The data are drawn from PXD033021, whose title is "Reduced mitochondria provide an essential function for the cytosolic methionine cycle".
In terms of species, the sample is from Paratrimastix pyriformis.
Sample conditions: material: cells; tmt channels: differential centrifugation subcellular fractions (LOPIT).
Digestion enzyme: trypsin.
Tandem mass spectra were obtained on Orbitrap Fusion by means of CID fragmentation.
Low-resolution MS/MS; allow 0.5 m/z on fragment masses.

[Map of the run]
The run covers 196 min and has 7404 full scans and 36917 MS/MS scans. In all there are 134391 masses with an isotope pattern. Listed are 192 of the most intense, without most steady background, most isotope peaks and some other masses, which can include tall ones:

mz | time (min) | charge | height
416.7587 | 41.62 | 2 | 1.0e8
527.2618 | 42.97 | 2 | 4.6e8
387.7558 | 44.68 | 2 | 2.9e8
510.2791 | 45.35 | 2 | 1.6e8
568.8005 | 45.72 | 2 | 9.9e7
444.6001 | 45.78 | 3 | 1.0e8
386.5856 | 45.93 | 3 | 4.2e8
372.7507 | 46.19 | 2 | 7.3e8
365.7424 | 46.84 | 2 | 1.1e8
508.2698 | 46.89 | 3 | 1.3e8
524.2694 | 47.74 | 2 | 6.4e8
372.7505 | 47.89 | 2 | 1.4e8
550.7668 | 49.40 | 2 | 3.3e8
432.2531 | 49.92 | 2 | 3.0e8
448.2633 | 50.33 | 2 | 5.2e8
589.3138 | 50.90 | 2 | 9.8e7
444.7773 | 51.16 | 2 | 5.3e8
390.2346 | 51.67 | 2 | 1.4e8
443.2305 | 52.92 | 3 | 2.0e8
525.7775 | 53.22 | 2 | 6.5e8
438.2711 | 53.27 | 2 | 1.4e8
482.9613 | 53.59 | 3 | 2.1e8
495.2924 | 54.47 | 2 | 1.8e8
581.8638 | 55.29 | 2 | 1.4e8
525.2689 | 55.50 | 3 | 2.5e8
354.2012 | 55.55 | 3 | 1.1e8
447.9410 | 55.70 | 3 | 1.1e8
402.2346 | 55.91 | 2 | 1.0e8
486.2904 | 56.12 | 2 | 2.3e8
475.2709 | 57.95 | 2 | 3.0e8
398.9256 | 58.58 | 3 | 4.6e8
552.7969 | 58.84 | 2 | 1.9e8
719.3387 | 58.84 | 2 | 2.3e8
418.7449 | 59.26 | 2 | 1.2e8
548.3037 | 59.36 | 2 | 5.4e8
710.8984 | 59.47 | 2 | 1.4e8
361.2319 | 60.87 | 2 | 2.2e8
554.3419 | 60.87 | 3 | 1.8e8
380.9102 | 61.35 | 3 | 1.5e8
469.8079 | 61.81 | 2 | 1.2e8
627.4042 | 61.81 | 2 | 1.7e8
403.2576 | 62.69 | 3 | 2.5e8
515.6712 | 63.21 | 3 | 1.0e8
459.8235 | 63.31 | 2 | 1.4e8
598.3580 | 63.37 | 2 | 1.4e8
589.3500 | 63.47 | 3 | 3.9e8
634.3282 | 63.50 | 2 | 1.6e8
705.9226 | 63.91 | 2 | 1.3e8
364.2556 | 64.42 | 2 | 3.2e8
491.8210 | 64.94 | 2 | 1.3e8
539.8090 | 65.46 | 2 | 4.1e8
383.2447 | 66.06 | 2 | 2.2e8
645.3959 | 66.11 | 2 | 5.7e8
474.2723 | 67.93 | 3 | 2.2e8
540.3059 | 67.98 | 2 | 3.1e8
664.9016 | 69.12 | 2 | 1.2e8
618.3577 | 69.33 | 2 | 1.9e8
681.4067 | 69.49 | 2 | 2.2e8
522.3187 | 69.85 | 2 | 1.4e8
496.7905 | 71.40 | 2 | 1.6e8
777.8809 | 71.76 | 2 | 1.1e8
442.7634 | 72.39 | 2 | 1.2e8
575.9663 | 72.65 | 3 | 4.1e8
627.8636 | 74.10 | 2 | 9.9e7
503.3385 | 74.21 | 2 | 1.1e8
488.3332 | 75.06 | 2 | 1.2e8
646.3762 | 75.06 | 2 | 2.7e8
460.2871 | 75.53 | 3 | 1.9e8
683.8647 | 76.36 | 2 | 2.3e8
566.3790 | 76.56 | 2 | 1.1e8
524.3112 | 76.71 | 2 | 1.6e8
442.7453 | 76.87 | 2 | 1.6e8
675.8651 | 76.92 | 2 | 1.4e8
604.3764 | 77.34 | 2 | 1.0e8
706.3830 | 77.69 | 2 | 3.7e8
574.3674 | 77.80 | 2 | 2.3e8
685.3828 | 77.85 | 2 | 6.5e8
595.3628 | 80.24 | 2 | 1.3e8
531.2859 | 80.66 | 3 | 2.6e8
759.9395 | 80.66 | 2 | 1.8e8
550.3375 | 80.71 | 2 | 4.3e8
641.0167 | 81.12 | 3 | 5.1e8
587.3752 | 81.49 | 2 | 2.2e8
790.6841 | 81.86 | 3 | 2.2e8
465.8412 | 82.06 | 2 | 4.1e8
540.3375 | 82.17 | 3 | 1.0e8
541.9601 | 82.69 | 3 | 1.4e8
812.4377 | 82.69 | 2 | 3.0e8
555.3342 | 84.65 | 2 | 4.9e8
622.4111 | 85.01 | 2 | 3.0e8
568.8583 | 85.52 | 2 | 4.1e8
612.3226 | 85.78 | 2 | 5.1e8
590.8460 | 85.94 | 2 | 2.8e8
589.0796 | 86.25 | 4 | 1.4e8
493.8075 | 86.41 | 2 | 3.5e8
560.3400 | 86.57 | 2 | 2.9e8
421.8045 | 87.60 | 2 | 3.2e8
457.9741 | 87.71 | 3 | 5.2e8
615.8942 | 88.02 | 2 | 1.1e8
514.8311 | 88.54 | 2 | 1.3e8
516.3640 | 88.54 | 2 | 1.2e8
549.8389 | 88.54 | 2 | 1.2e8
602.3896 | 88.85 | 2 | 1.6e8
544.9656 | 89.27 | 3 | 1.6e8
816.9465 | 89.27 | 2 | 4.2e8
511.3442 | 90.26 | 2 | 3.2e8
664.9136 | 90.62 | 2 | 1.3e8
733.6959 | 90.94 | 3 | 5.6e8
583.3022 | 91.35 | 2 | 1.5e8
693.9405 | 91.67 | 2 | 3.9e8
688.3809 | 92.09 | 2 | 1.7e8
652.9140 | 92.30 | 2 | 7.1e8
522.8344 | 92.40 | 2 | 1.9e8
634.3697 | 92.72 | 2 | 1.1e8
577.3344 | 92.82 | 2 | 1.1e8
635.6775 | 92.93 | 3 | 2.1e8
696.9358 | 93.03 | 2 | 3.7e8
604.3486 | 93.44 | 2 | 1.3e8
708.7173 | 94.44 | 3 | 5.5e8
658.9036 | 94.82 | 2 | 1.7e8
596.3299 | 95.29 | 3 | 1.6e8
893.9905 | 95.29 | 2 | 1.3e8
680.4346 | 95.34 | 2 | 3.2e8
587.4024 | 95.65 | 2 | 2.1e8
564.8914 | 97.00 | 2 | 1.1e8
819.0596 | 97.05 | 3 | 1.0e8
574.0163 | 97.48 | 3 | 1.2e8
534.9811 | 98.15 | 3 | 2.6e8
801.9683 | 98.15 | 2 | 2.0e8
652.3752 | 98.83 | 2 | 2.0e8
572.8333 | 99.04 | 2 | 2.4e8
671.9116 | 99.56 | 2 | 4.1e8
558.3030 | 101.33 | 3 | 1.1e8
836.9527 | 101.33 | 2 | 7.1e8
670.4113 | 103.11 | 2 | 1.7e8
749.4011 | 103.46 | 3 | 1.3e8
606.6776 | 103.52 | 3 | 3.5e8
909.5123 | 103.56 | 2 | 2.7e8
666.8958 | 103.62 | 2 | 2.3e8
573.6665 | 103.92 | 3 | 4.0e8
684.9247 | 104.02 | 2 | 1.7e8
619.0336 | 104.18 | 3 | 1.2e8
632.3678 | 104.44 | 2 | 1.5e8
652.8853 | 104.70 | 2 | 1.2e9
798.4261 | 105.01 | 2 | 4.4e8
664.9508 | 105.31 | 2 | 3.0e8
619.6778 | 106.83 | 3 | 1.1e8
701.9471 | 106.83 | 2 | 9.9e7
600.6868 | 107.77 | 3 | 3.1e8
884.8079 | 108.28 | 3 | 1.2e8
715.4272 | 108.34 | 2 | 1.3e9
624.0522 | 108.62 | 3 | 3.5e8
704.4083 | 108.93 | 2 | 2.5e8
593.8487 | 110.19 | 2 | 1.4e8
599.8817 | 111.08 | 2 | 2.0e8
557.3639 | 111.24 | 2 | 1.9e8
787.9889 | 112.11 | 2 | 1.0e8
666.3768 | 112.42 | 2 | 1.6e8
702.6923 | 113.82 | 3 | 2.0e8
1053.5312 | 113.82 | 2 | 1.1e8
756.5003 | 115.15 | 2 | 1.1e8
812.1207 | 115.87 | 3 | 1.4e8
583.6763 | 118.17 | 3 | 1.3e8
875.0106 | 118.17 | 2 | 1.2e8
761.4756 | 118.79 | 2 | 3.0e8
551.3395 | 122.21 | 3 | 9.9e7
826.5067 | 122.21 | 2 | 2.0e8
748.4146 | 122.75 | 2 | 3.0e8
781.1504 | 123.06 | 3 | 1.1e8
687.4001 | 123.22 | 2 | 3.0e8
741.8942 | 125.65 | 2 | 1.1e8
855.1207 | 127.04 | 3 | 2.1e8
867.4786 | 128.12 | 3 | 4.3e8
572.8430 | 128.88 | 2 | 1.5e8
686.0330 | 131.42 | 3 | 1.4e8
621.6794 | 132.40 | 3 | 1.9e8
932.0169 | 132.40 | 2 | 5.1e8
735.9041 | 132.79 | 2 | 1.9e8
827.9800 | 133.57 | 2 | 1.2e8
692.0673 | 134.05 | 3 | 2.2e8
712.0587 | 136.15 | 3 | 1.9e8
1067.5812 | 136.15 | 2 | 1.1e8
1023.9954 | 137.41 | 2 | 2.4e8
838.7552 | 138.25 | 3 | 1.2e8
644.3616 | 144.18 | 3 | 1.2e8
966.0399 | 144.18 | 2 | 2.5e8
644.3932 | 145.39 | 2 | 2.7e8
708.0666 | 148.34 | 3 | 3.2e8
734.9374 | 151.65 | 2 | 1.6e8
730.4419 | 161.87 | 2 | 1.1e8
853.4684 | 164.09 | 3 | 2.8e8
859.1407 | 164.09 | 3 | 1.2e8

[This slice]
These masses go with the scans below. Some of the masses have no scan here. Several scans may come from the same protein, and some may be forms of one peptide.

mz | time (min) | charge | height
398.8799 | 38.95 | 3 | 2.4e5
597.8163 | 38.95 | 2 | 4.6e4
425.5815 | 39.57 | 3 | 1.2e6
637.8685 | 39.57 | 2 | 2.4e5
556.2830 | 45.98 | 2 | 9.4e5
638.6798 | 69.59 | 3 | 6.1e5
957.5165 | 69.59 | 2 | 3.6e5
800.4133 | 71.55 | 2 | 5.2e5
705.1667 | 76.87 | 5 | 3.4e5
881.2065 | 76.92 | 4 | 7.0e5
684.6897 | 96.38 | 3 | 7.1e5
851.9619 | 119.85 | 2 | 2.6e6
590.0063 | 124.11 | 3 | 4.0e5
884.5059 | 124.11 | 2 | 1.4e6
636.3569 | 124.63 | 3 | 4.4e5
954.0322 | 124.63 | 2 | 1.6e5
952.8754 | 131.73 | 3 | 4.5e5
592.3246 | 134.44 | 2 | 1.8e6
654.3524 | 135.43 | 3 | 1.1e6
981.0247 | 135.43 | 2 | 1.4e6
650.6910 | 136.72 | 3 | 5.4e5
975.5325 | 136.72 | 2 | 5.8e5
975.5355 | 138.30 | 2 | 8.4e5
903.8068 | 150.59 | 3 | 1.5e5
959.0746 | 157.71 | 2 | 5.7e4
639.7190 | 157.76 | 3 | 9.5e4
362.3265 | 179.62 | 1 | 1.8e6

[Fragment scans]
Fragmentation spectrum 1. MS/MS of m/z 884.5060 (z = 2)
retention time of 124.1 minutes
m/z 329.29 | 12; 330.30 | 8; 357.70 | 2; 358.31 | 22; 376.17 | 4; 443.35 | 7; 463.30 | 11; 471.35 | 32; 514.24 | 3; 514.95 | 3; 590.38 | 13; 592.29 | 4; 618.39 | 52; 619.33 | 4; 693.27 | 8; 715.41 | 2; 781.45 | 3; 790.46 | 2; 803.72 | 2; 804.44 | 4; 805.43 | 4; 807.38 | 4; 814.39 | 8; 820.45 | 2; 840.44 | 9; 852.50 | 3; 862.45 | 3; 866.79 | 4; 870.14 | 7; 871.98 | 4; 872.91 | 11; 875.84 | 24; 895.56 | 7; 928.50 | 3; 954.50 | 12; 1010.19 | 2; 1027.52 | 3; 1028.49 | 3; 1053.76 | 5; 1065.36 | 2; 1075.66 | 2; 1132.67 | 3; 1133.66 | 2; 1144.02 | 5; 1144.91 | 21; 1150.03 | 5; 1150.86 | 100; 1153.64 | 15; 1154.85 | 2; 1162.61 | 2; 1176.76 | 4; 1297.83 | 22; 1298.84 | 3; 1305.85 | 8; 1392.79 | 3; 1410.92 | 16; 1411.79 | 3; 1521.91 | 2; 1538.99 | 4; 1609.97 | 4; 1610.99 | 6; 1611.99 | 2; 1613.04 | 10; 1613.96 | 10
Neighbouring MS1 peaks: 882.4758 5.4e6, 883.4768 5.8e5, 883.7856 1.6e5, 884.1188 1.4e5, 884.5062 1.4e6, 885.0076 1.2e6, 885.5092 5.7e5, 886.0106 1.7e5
Interpretation: [TMT6plex]-QLFPVNFTESK[TMT6plex]
Confidence: very high, 99%
Matched peaks: {"358.31": "b1", "376.17": "y1", "443.35": "a2", "463.30": "y2", "471.35": "b2", "590.38": "a3", "592.29": "y3", "618.39": "b3", "619.33": "b3 iso1", "693.27": "y4", "715.41": "b4", "814.39": "b5", "840.44": "y5", "875.84": "precursor-H2O++", "928.50": "b6", "954.50": "y6", "1053.76": "y7", "1075.66": "b7", "1132.67": "y8-H2O", "1150.86": "y8", "1176.76": "b8", "1297.83": "y9", "1298.84": "y9 iso1", "1305.85": "b9", "1410.92": "y10", "1411.79": "y10 iso1"}

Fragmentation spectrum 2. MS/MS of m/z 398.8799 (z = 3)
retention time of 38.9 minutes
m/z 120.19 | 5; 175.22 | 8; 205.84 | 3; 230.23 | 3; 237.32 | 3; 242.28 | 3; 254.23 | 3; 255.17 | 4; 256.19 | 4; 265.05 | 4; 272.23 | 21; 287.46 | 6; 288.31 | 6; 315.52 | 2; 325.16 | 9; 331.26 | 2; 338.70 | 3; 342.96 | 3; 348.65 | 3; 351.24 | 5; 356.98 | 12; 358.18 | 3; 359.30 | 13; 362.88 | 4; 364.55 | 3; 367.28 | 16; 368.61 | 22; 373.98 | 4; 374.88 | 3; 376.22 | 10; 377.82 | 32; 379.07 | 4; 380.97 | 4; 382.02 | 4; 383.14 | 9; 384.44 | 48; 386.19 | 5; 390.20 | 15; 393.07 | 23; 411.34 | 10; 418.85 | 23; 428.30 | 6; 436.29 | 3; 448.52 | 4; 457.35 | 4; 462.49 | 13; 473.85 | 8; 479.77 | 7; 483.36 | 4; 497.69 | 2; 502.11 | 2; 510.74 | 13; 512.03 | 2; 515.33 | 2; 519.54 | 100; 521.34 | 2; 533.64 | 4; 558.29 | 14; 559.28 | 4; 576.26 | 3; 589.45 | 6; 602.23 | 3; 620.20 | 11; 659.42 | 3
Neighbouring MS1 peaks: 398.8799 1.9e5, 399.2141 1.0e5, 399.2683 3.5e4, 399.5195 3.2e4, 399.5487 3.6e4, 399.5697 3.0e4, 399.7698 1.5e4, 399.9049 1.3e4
Interpretation: [TMT6plex]-EC[Carbamidomethyl]TFRPR
Confidence: high, 90%
Matched peaks: {"120.19": "F immonium", "175.22": "y1", "254.23": "y2-H2O", "272.23": "y2", "331.26": "a1", "359.30": "b1", "384.44": "b4++", "393.07": "precursor-H2O+++", "411.34": "y3-NH3", "418.85": "y6++", "428.30": "y3", "462.49": "b5++", "510.74": "b6++"}

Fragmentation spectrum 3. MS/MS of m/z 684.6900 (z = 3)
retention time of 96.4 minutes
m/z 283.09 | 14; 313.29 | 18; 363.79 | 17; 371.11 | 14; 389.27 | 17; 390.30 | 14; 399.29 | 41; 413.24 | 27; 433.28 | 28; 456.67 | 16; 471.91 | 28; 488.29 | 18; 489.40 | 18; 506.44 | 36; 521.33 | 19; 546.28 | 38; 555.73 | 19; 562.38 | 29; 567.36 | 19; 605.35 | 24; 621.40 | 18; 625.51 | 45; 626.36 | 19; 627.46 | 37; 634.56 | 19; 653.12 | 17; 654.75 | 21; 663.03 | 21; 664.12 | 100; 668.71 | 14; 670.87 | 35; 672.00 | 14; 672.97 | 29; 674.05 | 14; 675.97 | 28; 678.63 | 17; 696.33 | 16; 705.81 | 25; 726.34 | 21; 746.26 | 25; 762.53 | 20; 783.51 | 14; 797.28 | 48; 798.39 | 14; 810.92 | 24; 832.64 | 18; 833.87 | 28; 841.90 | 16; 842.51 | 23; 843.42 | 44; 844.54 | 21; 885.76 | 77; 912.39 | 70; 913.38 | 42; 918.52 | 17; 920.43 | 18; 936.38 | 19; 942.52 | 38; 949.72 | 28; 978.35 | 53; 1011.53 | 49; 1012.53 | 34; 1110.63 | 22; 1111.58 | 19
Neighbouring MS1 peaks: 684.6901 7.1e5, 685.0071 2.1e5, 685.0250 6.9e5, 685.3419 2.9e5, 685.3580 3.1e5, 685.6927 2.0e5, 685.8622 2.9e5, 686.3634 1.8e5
Interpretation: unknown

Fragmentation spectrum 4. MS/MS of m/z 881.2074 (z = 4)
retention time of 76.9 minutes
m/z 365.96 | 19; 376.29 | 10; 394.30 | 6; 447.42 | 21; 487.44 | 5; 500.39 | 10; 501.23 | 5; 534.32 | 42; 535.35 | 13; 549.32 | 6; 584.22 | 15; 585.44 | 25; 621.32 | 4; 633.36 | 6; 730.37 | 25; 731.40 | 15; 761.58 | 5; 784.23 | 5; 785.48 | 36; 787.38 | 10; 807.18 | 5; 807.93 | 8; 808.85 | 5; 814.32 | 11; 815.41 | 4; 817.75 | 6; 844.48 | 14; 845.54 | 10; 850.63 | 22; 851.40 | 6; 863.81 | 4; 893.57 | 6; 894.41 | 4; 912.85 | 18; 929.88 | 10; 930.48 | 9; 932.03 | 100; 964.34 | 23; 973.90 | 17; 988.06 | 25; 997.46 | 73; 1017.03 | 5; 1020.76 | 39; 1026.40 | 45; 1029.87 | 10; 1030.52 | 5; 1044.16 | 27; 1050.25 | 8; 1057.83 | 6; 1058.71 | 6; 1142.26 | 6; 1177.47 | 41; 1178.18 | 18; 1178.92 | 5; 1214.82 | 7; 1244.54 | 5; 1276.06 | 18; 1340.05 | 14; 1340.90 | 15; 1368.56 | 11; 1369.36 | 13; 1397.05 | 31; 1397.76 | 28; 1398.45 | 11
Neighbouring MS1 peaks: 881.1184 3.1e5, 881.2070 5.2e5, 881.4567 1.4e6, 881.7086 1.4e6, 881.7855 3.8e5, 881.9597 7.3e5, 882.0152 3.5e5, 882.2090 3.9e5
Interpretation: [Acetyl]-MEEEHEEGK[TMT6plex]K[TMT6plex]EEGAPAAPVEGGPVSAK[TMT6plex]
Confidence: very high, 99%
Matched peaks: {"365.96": "y5++", "376.29": "y1", "394.30": "y6++", "447.42": "y2", "487.44": "y8++", "534.32": "y3", "535.35": "y3 iso1", "585.44": "y10++", "633.36": "y4", "730.37": "y5", "731.40": "y5 iso1", "785.48": "b17+++", "787.38": "y6", "844.48": "y7", "988.06": "y23+++", "1057.83": "b14++", "1177.47": "b17++", "1340.05": "b20++ or y21-NH3++", "1368.56": "b21++", "1397.05": "b22++"}

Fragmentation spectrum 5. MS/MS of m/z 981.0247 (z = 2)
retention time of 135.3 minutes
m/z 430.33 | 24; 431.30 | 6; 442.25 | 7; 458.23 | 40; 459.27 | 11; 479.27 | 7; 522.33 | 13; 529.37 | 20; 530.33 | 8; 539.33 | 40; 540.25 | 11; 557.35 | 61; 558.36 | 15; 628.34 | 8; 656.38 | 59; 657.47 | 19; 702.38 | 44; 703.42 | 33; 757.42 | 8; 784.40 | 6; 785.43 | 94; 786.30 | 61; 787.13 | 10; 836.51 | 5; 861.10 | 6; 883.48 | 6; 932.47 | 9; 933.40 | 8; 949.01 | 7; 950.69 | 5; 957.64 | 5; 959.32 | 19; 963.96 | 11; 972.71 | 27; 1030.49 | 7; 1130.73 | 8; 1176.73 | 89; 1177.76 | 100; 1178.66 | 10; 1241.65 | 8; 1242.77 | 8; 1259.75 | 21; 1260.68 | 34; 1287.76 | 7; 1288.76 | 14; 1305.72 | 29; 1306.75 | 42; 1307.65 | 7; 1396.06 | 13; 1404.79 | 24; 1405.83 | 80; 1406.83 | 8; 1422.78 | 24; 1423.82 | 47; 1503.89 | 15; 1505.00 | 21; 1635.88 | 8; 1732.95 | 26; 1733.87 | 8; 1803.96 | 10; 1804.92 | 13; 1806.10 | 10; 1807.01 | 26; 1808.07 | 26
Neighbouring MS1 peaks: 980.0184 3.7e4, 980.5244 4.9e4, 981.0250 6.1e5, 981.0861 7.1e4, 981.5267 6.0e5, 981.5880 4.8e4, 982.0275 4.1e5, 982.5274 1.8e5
Interpretation: [TMT6plex]-PMVVEPFTEYPPLGR
Confidence: very high, 99%
Matched peaks: {"430.33": "a2", "442.25": "y4", "458.23": "b2", "459.27": "b2 iso1", "522.33": "y5-NH3", "529.37": "a3", "539.33": "y5", "540.25": "y5 iso1", "557.35": "b3", "558.36": "b3 iso1", "628.34": "a4", "656.38": "b4", "657.47": "b4 iso1", "702.38": "y6", "757.42": "a5", "785.43": "b5", "786.30": "b5 iso1", "932.47": "y8", "1130.73": "b8", "1176.73": "y10", "1241.65": "b9-H2O", "1259.75": "b9", "1287.76": "y11-H2O", "1305.72": "y11", "1404.79": "y12", "1422.78": "b10", "1503.89": "y13"}

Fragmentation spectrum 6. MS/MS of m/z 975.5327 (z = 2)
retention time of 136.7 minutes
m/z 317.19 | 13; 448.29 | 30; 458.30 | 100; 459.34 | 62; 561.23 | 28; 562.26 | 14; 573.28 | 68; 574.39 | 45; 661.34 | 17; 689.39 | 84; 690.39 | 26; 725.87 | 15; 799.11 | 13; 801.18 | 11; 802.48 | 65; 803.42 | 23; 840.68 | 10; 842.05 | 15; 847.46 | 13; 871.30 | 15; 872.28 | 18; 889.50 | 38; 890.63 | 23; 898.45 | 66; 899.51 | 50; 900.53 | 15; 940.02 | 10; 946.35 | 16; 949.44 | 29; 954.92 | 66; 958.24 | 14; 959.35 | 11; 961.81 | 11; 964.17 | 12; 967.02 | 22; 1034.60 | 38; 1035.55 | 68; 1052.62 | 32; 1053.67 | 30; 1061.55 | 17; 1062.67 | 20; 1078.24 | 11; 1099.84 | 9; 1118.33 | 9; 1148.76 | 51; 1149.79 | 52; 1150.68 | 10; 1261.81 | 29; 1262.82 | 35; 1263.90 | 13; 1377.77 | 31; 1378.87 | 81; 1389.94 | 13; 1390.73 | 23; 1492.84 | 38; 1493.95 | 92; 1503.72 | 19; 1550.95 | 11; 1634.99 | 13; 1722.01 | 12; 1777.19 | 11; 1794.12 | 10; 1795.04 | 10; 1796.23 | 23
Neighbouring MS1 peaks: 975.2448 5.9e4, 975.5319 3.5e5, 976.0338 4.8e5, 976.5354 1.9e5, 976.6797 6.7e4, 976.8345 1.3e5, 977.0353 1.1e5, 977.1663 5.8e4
Interpretation: [TMT6plex]-SMLQISYPIDN[Deamidated]GIIR
Confidence: very high, 99%
Matched peaks: {"317.19": "b1", "448.29": "b2", "458.30": "y4", "561.23": "b3", "562.26": "b3 iso1", "573.28": "y5", "661.34": "a4", "689.39": "b4", "690.39": "b4 iso1", "802.48": "b5", "803.42": "b5 iso1", "889.50": "b6", "890.63": "b6 iso1", "898.45": "y8", "1034.60": "b7-H2O", "1035.55": "b7-NH3", "1052.62": "b7", "1061.55": "y9", "1148.76": "y10", "1149.79": "b8", "1150.68": "b8 iso1", "1261.81": "y11", "1262.82": "b9", "1263.90": "b9 iso1", "1377.77": "b10", "1492.84": "b11"}

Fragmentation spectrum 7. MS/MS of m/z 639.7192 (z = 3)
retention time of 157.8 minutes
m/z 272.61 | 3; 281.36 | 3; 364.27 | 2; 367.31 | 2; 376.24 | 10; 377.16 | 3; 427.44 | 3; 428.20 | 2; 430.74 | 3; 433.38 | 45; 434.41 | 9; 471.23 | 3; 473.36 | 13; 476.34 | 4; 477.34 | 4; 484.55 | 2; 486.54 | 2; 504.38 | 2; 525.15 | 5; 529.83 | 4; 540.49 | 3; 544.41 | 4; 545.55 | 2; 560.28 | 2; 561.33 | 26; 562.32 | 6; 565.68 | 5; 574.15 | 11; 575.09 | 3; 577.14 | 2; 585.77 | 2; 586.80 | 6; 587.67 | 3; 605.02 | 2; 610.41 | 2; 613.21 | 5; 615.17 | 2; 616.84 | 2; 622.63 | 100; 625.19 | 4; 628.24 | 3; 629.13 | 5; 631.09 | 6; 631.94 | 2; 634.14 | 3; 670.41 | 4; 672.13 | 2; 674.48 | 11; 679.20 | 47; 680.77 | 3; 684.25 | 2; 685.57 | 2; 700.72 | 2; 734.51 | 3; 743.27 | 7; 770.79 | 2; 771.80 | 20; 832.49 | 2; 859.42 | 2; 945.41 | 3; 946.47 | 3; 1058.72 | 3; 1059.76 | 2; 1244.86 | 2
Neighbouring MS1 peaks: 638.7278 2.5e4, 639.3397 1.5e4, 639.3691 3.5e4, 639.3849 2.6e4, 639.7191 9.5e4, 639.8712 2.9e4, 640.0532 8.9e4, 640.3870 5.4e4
Interpretation: [TMT6plex]-FVPVC[Carbamidomethyl]ILNALQGK[TMT6plex]
Confidence: very high, 99%
Matched peaks: {"281.36": "y3++", "376.24": "y1", "433.38": "y2", "434.41": "y2 iso1", "473.36": "b6++", "476.34": "b2", "529.83": "b7++", "544.41": "y3-NH3", "545.55": "y3-NH3 iso1", "561.33": "y3", "562.32": "y3 iso1", "622.63": "b9++", "674.48": "y4", "679.20": "b10++", "771.80": "b12++", "832.49": "b5", "859.42": "y6", "1058.72": "b7", "1059.76": "b7 iso1"}

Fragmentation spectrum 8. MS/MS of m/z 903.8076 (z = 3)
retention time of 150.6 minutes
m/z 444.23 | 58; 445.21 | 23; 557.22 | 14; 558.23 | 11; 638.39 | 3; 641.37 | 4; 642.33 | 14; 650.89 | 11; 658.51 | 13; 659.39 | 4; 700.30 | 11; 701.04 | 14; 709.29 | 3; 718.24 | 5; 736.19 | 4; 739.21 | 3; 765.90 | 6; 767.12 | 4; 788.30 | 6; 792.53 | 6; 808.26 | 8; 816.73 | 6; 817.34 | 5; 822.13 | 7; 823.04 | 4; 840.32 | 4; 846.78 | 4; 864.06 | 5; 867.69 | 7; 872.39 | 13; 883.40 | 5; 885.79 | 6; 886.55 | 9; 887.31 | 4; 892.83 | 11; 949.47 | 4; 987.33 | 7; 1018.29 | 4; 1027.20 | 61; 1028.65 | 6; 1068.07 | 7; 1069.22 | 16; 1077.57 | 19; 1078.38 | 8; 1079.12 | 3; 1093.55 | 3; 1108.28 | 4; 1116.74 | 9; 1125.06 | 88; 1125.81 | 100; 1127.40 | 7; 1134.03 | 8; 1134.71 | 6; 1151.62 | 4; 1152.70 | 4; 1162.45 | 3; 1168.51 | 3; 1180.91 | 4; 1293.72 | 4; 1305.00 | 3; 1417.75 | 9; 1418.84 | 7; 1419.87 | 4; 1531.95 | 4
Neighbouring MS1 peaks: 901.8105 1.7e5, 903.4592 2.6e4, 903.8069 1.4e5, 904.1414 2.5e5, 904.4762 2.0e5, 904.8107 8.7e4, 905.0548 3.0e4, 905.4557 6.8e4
Interpretation: [TMT6plex]-LEETLATETTVLTEQYTLPDGR
Confidence: high, 90%
Matched peaks: {"444.23": "y4", "445.21": "y4 iso1", "557.22": "y5", "641.37": "y6-NH3", "658.51": "y6", "659.39": "y6 iso1", "700.30": "b11-H2O++", "765.90": "b12++", "872.39": "b14-H2O++ or b14-NH3++", "886.55": "b6", "949.47": "y8", "1116.74": "b8", "1125.06": "b18-H2O++", "1134.03": "b18++", "1417.75": "b11", "1418.84": "b11 iso1"}

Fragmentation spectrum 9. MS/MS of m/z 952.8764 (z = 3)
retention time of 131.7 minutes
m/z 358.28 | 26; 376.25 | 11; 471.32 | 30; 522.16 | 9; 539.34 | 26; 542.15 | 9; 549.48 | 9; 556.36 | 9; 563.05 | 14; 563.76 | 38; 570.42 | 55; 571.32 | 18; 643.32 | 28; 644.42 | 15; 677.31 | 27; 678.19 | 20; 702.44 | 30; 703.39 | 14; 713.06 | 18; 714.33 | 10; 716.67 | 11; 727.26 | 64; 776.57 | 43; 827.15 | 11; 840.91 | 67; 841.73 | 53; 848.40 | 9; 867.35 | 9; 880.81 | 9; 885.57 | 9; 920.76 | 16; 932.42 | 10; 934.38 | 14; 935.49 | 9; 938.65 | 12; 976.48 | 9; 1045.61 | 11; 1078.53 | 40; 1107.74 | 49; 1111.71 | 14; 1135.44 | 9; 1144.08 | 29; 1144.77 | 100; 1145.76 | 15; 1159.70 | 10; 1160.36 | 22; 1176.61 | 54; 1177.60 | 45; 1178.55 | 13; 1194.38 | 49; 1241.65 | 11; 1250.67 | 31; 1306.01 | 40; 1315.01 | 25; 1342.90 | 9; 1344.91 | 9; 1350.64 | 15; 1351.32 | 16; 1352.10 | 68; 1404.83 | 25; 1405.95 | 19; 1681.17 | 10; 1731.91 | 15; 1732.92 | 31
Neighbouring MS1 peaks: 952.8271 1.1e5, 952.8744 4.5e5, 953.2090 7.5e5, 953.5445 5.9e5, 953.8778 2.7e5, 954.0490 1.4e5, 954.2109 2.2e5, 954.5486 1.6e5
Compared with scan 5, the neutral mass is about 895.57 Da heavier. Recurring here: scan 5's y5, y6, y8, y10 and y12. Moved by the same mass: that scan's b5 to 1681.17 (b11 here).
Interpretation: [TMT6plex]-QIVPTK[TMT6plex]PMVVEPFTEYPPLGR
Confidence: very high, 99%
Matched peaks: {"358.28": "b1", "471.32": "b2", "539.34": "y5", "563.76": "b6++", "570.42": "b3", "571.32": "b3 iso1", "702.44": "y6", "703.39": "y6 iso1", "727.26": "b9++", "776.57": "b10++", "840.91": "b11++", "880.81": "b12-H2O++", "932.42": "y8", "1078.53": "b15++", "1107.74": "b6-H2O", "1144.08": "y18++", "1159.70": "b16++", "1176.61": "y10", "1177.60": "y10 iso1", "1250.67": "y20++", "1404.83": "y12", "1405.95": "y12 iso1", "1681.17": "b11", "1731.91": "y15"}

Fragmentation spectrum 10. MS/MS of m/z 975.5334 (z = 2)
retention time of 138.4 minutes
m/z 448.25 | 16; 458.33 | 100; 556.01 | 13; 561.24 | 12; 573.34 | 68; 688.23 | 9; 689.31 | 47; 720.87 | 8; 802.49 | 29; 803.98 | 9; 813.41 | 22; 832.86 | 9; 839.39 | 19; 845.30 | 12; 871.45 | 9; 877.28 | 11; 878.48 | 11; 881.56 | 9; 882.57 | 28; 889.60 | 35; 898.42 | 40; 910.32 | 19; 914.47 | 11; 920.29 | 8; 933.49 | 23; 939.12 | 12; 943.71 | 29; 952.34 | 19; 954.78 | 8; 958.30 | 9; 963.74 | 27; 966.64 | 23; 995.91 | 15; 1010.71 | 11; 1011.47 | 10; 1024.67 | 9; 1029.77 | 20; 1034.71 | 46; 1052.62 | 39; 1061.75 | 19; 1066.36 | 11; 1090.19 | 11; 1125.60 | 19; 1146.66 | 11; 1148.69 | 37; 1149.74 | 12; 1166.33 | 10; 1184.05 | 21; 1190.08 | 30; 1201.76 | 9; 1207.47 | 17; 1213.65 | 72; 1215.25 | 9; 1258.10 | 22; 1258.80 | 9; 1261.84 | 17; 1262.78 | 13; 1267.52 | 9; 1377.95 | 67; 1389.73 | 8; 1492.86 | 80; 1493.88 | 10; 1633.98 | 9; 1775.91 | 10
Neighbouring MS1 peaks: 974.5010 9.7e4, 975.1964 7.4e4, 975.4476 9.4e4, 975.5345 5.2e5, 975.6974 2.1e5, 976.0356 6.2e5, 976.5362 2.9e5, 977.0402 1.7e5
Same precursor as scan 6, but 2 min later. The peaks in common include that scan's b10, b11, y4, y5, y8, y9, y10 and y11.
Interpretation: [TMT6plex]-SMLQISYPIDN[Deamidated]GIIR
Confidence: very high, 99%
Matched peaks: {"448.25": "b2", "458.33": "y4", "561.24": "b3", "573.34": "y5", "689.31": "b4", "802.49": "b5", "871.45": "b6-H2O", "881.56": "y8-NH3", "889.60": "b6", "898.42": "y8", "966.64": "precursor-H2O++", "1024.67": "a7", "1052.62": "b7", "1061.75": "y9", "1148.69": "y10", "1261.84": "y11", "1262.78": "b9", "1377.95": "b10", "1389.73": "y12", "1492.86": "b11", "1493.88": "b11 iso1", "1633.98": "y14", "1775.91": "b14"}

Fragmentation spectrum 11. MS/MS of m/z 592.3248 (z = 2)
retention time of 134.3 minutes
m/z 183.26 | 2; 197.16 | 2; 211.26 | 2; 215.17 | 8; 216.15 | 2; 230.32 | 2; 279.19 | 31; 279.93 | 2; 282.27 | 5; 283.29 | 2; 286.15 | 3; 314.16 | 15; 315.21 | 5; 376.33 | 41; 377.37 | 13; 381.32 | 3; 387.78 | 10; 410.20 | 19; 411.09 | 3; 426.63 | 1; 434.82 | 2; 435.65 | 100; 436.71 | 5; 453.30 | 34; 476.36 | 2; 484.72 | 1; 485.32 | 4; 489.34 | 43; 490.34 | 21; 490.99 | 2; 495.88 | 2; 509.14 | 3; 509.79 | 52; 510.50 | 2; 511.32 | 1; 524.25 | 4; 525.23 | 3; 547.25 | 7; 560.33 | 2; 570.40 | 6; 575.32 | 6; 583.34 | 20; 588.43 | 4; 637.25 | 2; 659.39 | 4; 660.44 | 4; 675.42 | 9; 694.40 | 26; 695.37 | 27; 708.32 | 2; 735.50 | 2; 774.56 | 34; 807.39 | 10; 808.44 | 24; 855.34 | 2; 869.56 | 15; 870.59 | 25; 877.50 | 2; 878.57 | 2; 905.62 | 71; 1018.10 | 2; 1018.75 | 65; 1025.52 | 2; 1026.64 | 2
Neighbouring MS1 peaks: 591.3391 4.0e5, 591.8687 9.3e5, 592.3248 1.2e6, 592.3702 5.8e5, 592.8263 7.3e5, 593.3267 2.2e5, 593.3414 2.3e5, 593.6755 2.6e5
Interpretation: [TMT6plex]-FVAQVMIM[Oxidation]
Confidence: very high, 99%
Matched peaks: {"279.19": "y2", "410.20": "y3", "411.09": "y3 iso1", "476.36": "b2", "509.14": "y4", "547.25": "b3", "583.34": "precursor-H2O++", "675.42": "b4", "774.56": "b5", "807.39": "y7", "905.62": "b6", "1018.75": "b7"}

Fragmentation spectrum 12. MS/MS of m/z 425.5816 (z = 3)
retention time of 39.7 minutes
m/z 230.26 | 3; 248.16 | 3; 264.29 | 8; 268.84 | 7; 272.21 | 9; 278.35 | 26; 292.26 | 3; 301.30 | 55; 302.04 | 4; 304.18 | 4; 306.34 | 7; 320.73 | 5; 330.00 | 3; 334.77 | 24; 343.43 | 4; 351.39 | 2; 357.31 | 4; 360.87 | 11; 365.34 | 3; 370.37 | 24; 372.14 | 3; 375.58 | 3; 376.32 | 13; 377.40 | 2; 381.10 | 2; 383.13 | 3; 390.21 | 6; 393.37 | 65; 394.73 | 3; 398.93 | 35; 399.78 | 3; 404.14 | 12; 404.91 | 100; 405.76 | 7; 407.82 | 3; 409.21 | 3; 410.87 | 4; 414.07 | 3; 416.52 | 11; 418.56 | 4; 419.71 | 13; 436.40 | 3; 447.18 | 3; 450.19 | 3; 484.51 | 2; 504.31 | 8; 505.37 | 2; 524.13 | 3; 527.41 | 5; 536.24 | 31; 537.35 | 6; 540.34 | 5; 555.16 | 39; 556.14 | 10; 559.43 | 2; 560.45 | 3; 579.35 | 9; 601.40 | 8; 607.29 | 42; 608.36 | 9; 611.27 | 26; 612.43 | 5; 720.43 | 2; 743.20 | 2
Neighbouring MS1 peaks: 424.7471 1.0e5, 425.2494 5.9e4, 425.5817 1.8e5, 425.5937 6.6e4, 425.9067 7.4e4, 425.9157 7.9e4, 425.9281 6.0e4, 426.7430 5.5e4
Interpretation: [TMT6plex]-TSHIAC[Carbamidomethyl]K[TMT6plex]
Confidence: high, 95%
Matched peaks: {"278.35": "b3++", "334.77": "b4++", "360.87": "y4++", "370.37": "b5++", "376.32": "y1", "377.40": "y1 iso1", "390.21": "a2", "419.71": "precursor-H2O+++", "536.24": "y2", "555.16": "b3", "556.14": "b3 iso1", "607.29": "y3", "608.36": "y3 iso1", "720.43": "y4"}

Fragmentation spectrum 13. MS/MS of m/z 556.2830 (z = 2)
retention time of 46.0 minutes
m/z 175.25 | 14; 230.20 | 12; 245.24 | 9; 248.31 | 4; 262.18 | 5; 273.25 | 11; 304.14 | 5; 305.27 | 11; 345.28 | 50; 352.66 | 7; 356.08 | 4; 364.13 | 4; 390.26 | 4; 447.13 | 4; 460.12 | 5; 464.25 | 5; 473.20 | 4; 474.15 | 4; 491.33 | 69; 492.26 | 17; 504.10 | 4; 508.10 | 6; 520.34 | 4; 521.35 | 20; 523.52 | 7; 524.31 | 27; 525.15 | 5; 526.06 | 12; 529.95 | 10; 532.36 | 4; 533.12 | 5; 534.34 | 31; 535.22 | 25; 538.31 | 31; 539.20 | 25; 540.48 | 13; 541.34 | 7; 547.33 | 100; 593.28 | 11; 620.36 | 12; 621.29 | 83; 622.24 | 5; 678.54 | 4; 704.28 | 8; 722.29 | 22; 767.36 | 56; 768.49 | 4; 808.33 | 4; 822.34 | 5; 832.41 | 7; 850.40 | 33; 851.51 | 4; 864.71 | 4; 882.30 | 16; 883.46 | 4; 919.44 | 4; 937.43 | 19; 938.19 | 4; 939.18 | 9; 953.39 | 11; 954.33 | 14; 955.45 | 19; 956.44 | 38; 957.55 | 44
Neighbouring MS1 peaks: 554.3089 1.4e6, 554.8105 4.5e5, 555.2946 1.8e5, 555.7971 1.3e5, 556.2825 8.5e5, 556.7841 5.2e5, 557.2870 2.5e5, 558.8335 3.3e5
Interpretation: [TMT6plex]-DFETQSR
Confidence: very high, 99%
Matched peaks: {"175.25": "y1", "262.18": "y2", "345.28": "b1", "390.26": "y3", "464.25": "a2", "473.20": "y4-H2O", "491.33": "y4", "492.26": "b2", "547.33": "precursor-H2O++", "593.28": "a3", "620.36": "y5", "621.29": "b3", "622.24": "b3 iso1", "704.28": "b4-H2O", "722.29": "b4", "767.36": "y6", "768.49": "y6 iso1", "832.41": "b5-H2O", "850.40": "b5", "851.51": "b5 iso1", "919.44": "b6-H2O", "937.43": "b6"}

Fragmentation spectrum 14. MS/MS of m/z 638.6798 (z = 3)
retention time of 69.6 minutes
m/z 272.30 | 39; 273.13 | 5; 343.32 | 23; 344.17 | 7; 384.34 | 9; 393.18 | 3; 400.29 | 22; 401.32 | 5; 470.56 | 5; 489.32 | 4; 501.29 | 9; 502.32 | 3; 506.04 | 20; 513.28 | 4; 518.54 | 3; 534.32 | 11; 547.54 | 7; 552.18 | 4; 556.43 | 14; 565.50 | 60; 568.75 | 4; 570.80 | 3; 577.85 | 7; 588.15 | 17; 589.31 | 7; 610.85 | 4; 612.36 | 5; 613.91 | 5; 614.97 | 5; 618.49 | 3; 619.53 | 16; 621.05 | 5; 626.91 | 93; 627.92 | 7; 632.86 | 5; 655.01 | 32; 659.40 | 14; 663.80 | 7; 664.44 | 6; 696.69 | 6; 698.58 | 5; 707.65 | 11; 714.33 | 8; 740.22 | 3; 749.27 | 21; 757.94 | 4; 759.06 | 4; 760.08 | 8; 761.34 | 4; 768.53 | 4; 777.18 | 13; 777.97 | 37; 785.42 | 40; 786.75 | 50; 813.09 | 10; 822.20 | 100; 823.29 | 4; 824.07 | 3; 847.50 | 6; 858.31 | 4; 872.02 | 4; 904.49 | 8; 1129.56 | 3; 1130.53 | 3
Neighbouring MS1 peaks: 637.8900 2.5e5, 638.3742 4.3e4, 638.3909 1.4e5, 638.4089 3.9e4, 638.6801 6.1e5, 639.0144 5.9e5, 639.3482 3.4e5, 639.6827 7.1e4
Interpretation: [TMT6plex]-AVLGGSAPGAGSTASTGAPR
Confidence: very high, 99%
Matched peaks: {"272.30": "y2", "343.32": "y3", "400.29": "y4 or b2", "501.29": "y5", "502.32": "y5 iso1", "506.04": "b10++", "513.28": "b3", "534.32": "b11++", "556.43": "y13-H2O++", "565.50": "y13++", "577.85": "b12++", "588.15": "y6", "589.31": "y6 iso1", "619.53": "b13-H2O++", "655.01": "b14-H2O++", "659.40": "y7", "707.65": "b15++", "714.33": "b6", "785.42": "b7", "786.75": "b17++", "813.09": "b18-H2O++", "822.20": "b18++", "847.50": "y9", "904.49": "y10", "1129.56": "y13"}

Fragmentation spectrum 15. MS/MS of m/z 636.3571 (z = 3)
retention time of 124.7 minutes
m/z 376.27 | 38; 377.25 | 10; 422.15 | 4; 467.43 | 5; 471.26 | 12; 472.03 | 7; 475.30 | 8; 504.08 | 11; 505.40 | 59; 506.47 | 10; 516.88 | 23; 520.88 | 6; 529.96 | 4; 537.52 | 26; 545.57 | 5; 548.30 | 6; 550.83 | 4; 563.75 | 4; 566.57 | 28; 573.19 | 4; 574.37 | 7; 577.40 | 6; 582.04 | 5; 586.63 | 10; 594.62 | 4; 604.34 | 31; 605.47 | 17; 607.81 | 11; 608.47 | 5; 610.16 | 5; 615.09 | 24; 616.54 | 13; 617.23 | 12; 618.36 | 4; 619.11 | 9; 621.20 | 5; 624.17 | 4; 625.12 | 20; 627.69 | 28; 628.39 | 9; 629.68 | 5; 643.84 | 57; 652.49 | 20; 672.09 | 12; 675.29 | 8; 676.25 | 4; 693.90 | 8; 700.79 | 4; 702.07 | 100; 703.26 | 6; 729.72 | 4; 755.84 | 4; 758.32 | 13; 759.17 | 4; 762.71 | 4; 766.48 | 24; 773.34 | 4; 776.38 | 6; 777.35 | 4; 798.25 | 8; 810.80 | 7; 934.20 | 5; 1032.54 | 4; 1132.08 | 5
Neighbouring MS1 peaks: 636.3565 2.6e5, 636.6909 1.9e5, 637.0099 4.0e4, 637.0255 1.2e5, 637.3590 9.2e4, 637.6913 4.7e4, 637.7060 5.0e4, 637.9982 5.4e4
Interpretation: [TMT6plex]-TEALEC[Carbamidomethyl]VVTAVEK[TMT6plex]
Confidence: very high, 99%
Matched peaks: {"376.27": "y1", "377.25": "y1 iso1", "505.40": "y2", "506.47": "y2 iso1", "516.88": "b7++", "566.57": "b8++", "604.34": "y3", "607.81": "b9-H2O++", "617.23": "b9++", "652.49": "b10++", "675.29": "y4", "676.25": "y4 iso1", "702.07": "b11++", "766.48": "b12++", "773.34": "b5", "776.38": "y5", "1032.54": "b7"}

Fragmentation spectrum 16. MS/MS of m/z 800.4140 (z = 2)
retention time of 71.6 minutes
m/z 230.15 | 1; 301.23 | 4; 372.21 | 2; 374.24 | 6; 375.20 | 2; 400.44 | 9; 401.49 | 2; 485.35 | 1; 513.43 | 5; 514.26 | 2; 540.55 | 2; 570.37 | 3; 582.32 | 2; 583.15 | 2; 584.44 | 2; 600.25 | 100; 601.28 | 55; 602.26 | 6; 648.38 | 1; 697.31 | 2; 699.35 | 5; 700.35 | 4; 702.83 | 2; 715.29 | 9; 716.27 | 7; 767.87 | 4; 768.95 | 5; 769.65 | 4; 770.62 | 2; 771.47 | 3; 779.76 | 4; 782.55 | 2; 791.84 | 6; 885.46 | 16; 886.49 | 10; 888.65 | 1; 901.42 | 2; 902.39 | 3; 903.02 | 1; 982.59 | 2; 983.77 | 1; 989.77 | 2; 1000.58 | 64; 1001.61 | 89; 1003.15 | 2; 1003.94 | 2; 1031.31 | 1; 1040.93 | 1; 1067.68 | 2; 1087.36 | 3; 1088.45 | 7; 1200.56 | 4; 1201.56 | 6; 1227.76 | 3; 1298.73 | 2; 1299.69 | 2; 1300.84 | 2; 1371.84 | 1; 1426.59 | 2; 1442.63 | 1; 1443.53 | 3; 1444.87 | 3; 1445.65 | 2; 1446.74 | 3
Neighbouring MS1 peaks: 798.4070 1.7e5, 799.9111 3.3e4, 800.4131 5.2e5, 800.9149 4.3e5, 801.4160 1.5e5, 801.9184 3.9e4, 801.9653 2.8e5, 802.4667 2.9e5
Interpretation: [TMT6plex]-AVLGEADDPEAQR
Confidence: very high, 99%
Matched peaks: {"301.23": "b1", "372.21": "a2", "374.24": "y3", "375.20": "y3 iso1", "400.44": "b2", "401.49": "b2 iso1", "513.43": "b3", "514.26": "b3 iso1", "570.37": "b4", "582.32": "y5-H2O", "600.25": "y5", "697.31": "y6-H2O", "699.35": "b5", "715.29": "y6", "885.46": "b7", "886.49": "b7 iso1", "901.42": "y8", "1000.58": "b8", "1087.36": "y10", "1200.56": "y11"}

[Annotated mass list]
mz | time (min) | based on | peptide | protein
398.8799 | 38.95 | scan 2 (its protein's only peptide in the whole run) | [TMT6plex]-EC[Carbamidomethyl]TFRPR | Uncharacterized protein (A0ABQ8UNR7) (rests on one peptide)
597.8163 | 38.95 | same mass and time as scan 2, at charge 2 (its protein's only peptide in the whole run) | [TMT6plex]-EC[Carbamidomethyl]TFRPR | Uncharacterized protein (A0ABQ8UNR7) (rests on one peptide)
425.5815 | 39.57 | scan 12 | [TMT6plex]-TSHIAC[Carbamidomethyl]K[TMT6plex] | Elongation factor 1-alpha (A0ABQ8UB07)
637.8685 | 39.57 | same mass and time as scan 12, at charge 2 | [TMT6plex]-TSHIAC[Carbamidomethyl]K[TMT6plex] | Elongation factor 1-alpha (A0ABQ8UB07)
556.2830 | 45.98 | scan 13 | [TMT6plex]-DFETQSR | histidine kinase (A0ABQ8UNP8)
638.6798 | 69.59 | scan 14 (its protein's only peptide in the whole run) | [TMT6plex]-AVLGGSAPGAGSTASTGAPR | C-CAP/cofactor C-like domain-containing protein (A0ABQ8UW38) (rests on one peptide)
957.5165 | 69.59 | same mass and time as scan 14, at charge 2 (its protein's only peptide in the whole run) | [TMT6plex]-AVLGGSAPGAGSTASTGAPR | C-CAP/cofactor C-like domain-containing protein (A0ABQ8UW38) (rests on one peptide)
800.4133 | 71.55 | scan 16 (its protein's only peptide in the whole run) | [TMT6plex]-AVLGEADDPEAQR | Uncharacterized protein (A0ABQ8UMH8) (rests on one peptide)
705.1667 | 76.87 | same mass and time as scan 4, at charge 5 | [Acetyl]-MEEEHEEGK[TMT6plex]K[TMT6plex]EEGAPAAPVEGGPVSAK[TMT6plex] | Dynein light chain (A0ABQ8UH05)
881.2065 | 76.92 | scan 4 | [Acetyl]-MEEEHEEGK[TMT6plex]K[TMT6plex]EEGAPAAPVEGGPVSAK[TMT6plex] | Dynein light chain (A0ABQ8UH05)
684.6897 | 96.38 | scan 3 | unassigned | -
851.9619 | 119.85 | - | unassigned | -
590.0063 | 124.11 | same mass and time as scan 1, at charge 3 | [TMT6plex]-QLFPVNFTESK[TMT6plex] | histidine kinase (A0ABQ8UNP8)
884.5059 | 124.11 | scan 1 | [TMT6plex]-QLFPVNFTESK[TMT6plex] | histidine kinase (A0ABQ8UNP8)
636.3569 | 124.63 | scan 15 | [TMT6plex]-TEALEC[Carbamidomethyl]VVTAVEK[TMT6plex] | Dynein light chain (A0ABQ8UH05)
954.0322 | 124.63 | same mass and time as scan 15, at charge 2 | [TMT6plex]-TEALEC[Carbamidomethyl]VVTAVEK[TMT6plex] | Dynein light chain (A0ABQ8UH05)
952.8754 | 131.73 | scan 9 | [TMT6plex]-QIVPTK[TMT6plex]PMVVEPFTEYPPLGR | Elongation factor 1-alpha (A0ABQ8UB07)
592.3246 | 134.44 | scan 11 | [TMT6plex]-FVAQVMIM[Oxidation] | Elongation factor 1-alpha (A0ABQ8UB07)
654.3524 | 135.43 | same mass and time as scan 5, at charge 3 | [TMT6plex]-PMVVEPFTEYPPLGR | Elongation factor 1-alpha (A0ABQ8UB07)
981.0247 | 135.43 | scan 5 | [TMT6plex]-PMVVEPFTEYPPLGR | Elongation factor 1-alpha (A0ABQ8UB07)
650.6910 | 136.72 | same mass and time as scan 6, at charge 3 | [TMT6plex]-SMLQISYPIDN[Deamidated]GIIR | Actin-related protein 2 (A0ABQ8U604)
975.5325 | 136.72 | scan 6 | [TMT6plex]-SMLQISYPIDN[Deamidated]GIIR | Actin-related protein 2 (A0ABQ8U604)
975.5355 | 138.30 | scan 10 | [TMT6plex]-SMLQISYPIDN[Deamidated]GIIR | Actin-related protein 2 (A0ABQ8U604)
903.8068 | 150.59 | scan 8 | [TMT6plex]-LEETLATETTVLTEQYTLPDGR | Actin-related protein 2 (A0ABQ8U604)
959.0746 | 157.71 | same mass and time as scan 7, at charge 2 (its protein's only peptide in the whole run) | [TMT6plex]-FVPVC[Carbamidomethyl]ILNALQGK[TMT6plex] | dTDP-glucose 4 (A0ABQ8UV16) (rests on one peptide)
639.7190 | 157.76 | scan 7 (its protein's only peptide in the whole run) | [TMT6plex]-FVPVC[Carbamidomethyl]ILNALQGK[TMT6plex] | dTDP-glucose 4 (A0ABQ8UV16) (rests on one peptide)
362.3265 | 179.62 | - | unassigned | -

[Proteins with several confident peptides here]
- Scans 1 and 13: 2 peptides of histidine kinase (PAPYR_4923, A0ABQ8UNP8). These scans cover residues 1001-1007 and 1165-1175 of its 1303 residues.
- Scans 4 and 15: 2 peptides of Dynein light chain (PAPYR_5726, A0ABQ8UH05). These scans cover residues 1-27 and 46-58 of its 118 residues.
- Scans 5, 9, 11 and 12: 4 peptides of Elongation factor 1-alpha (PAPYR_8223, A0ABQ8UB07). These scans cover residues 336-343, 361-367 and 399-419 of its 455 residues.
- Scans 6, 8 and 10: 2 peptides of Actin-related protein 2 (PAPYR_10373, A0ABQ8U604). These scans cover residues 80-94 and 241-262 of its 399 residues.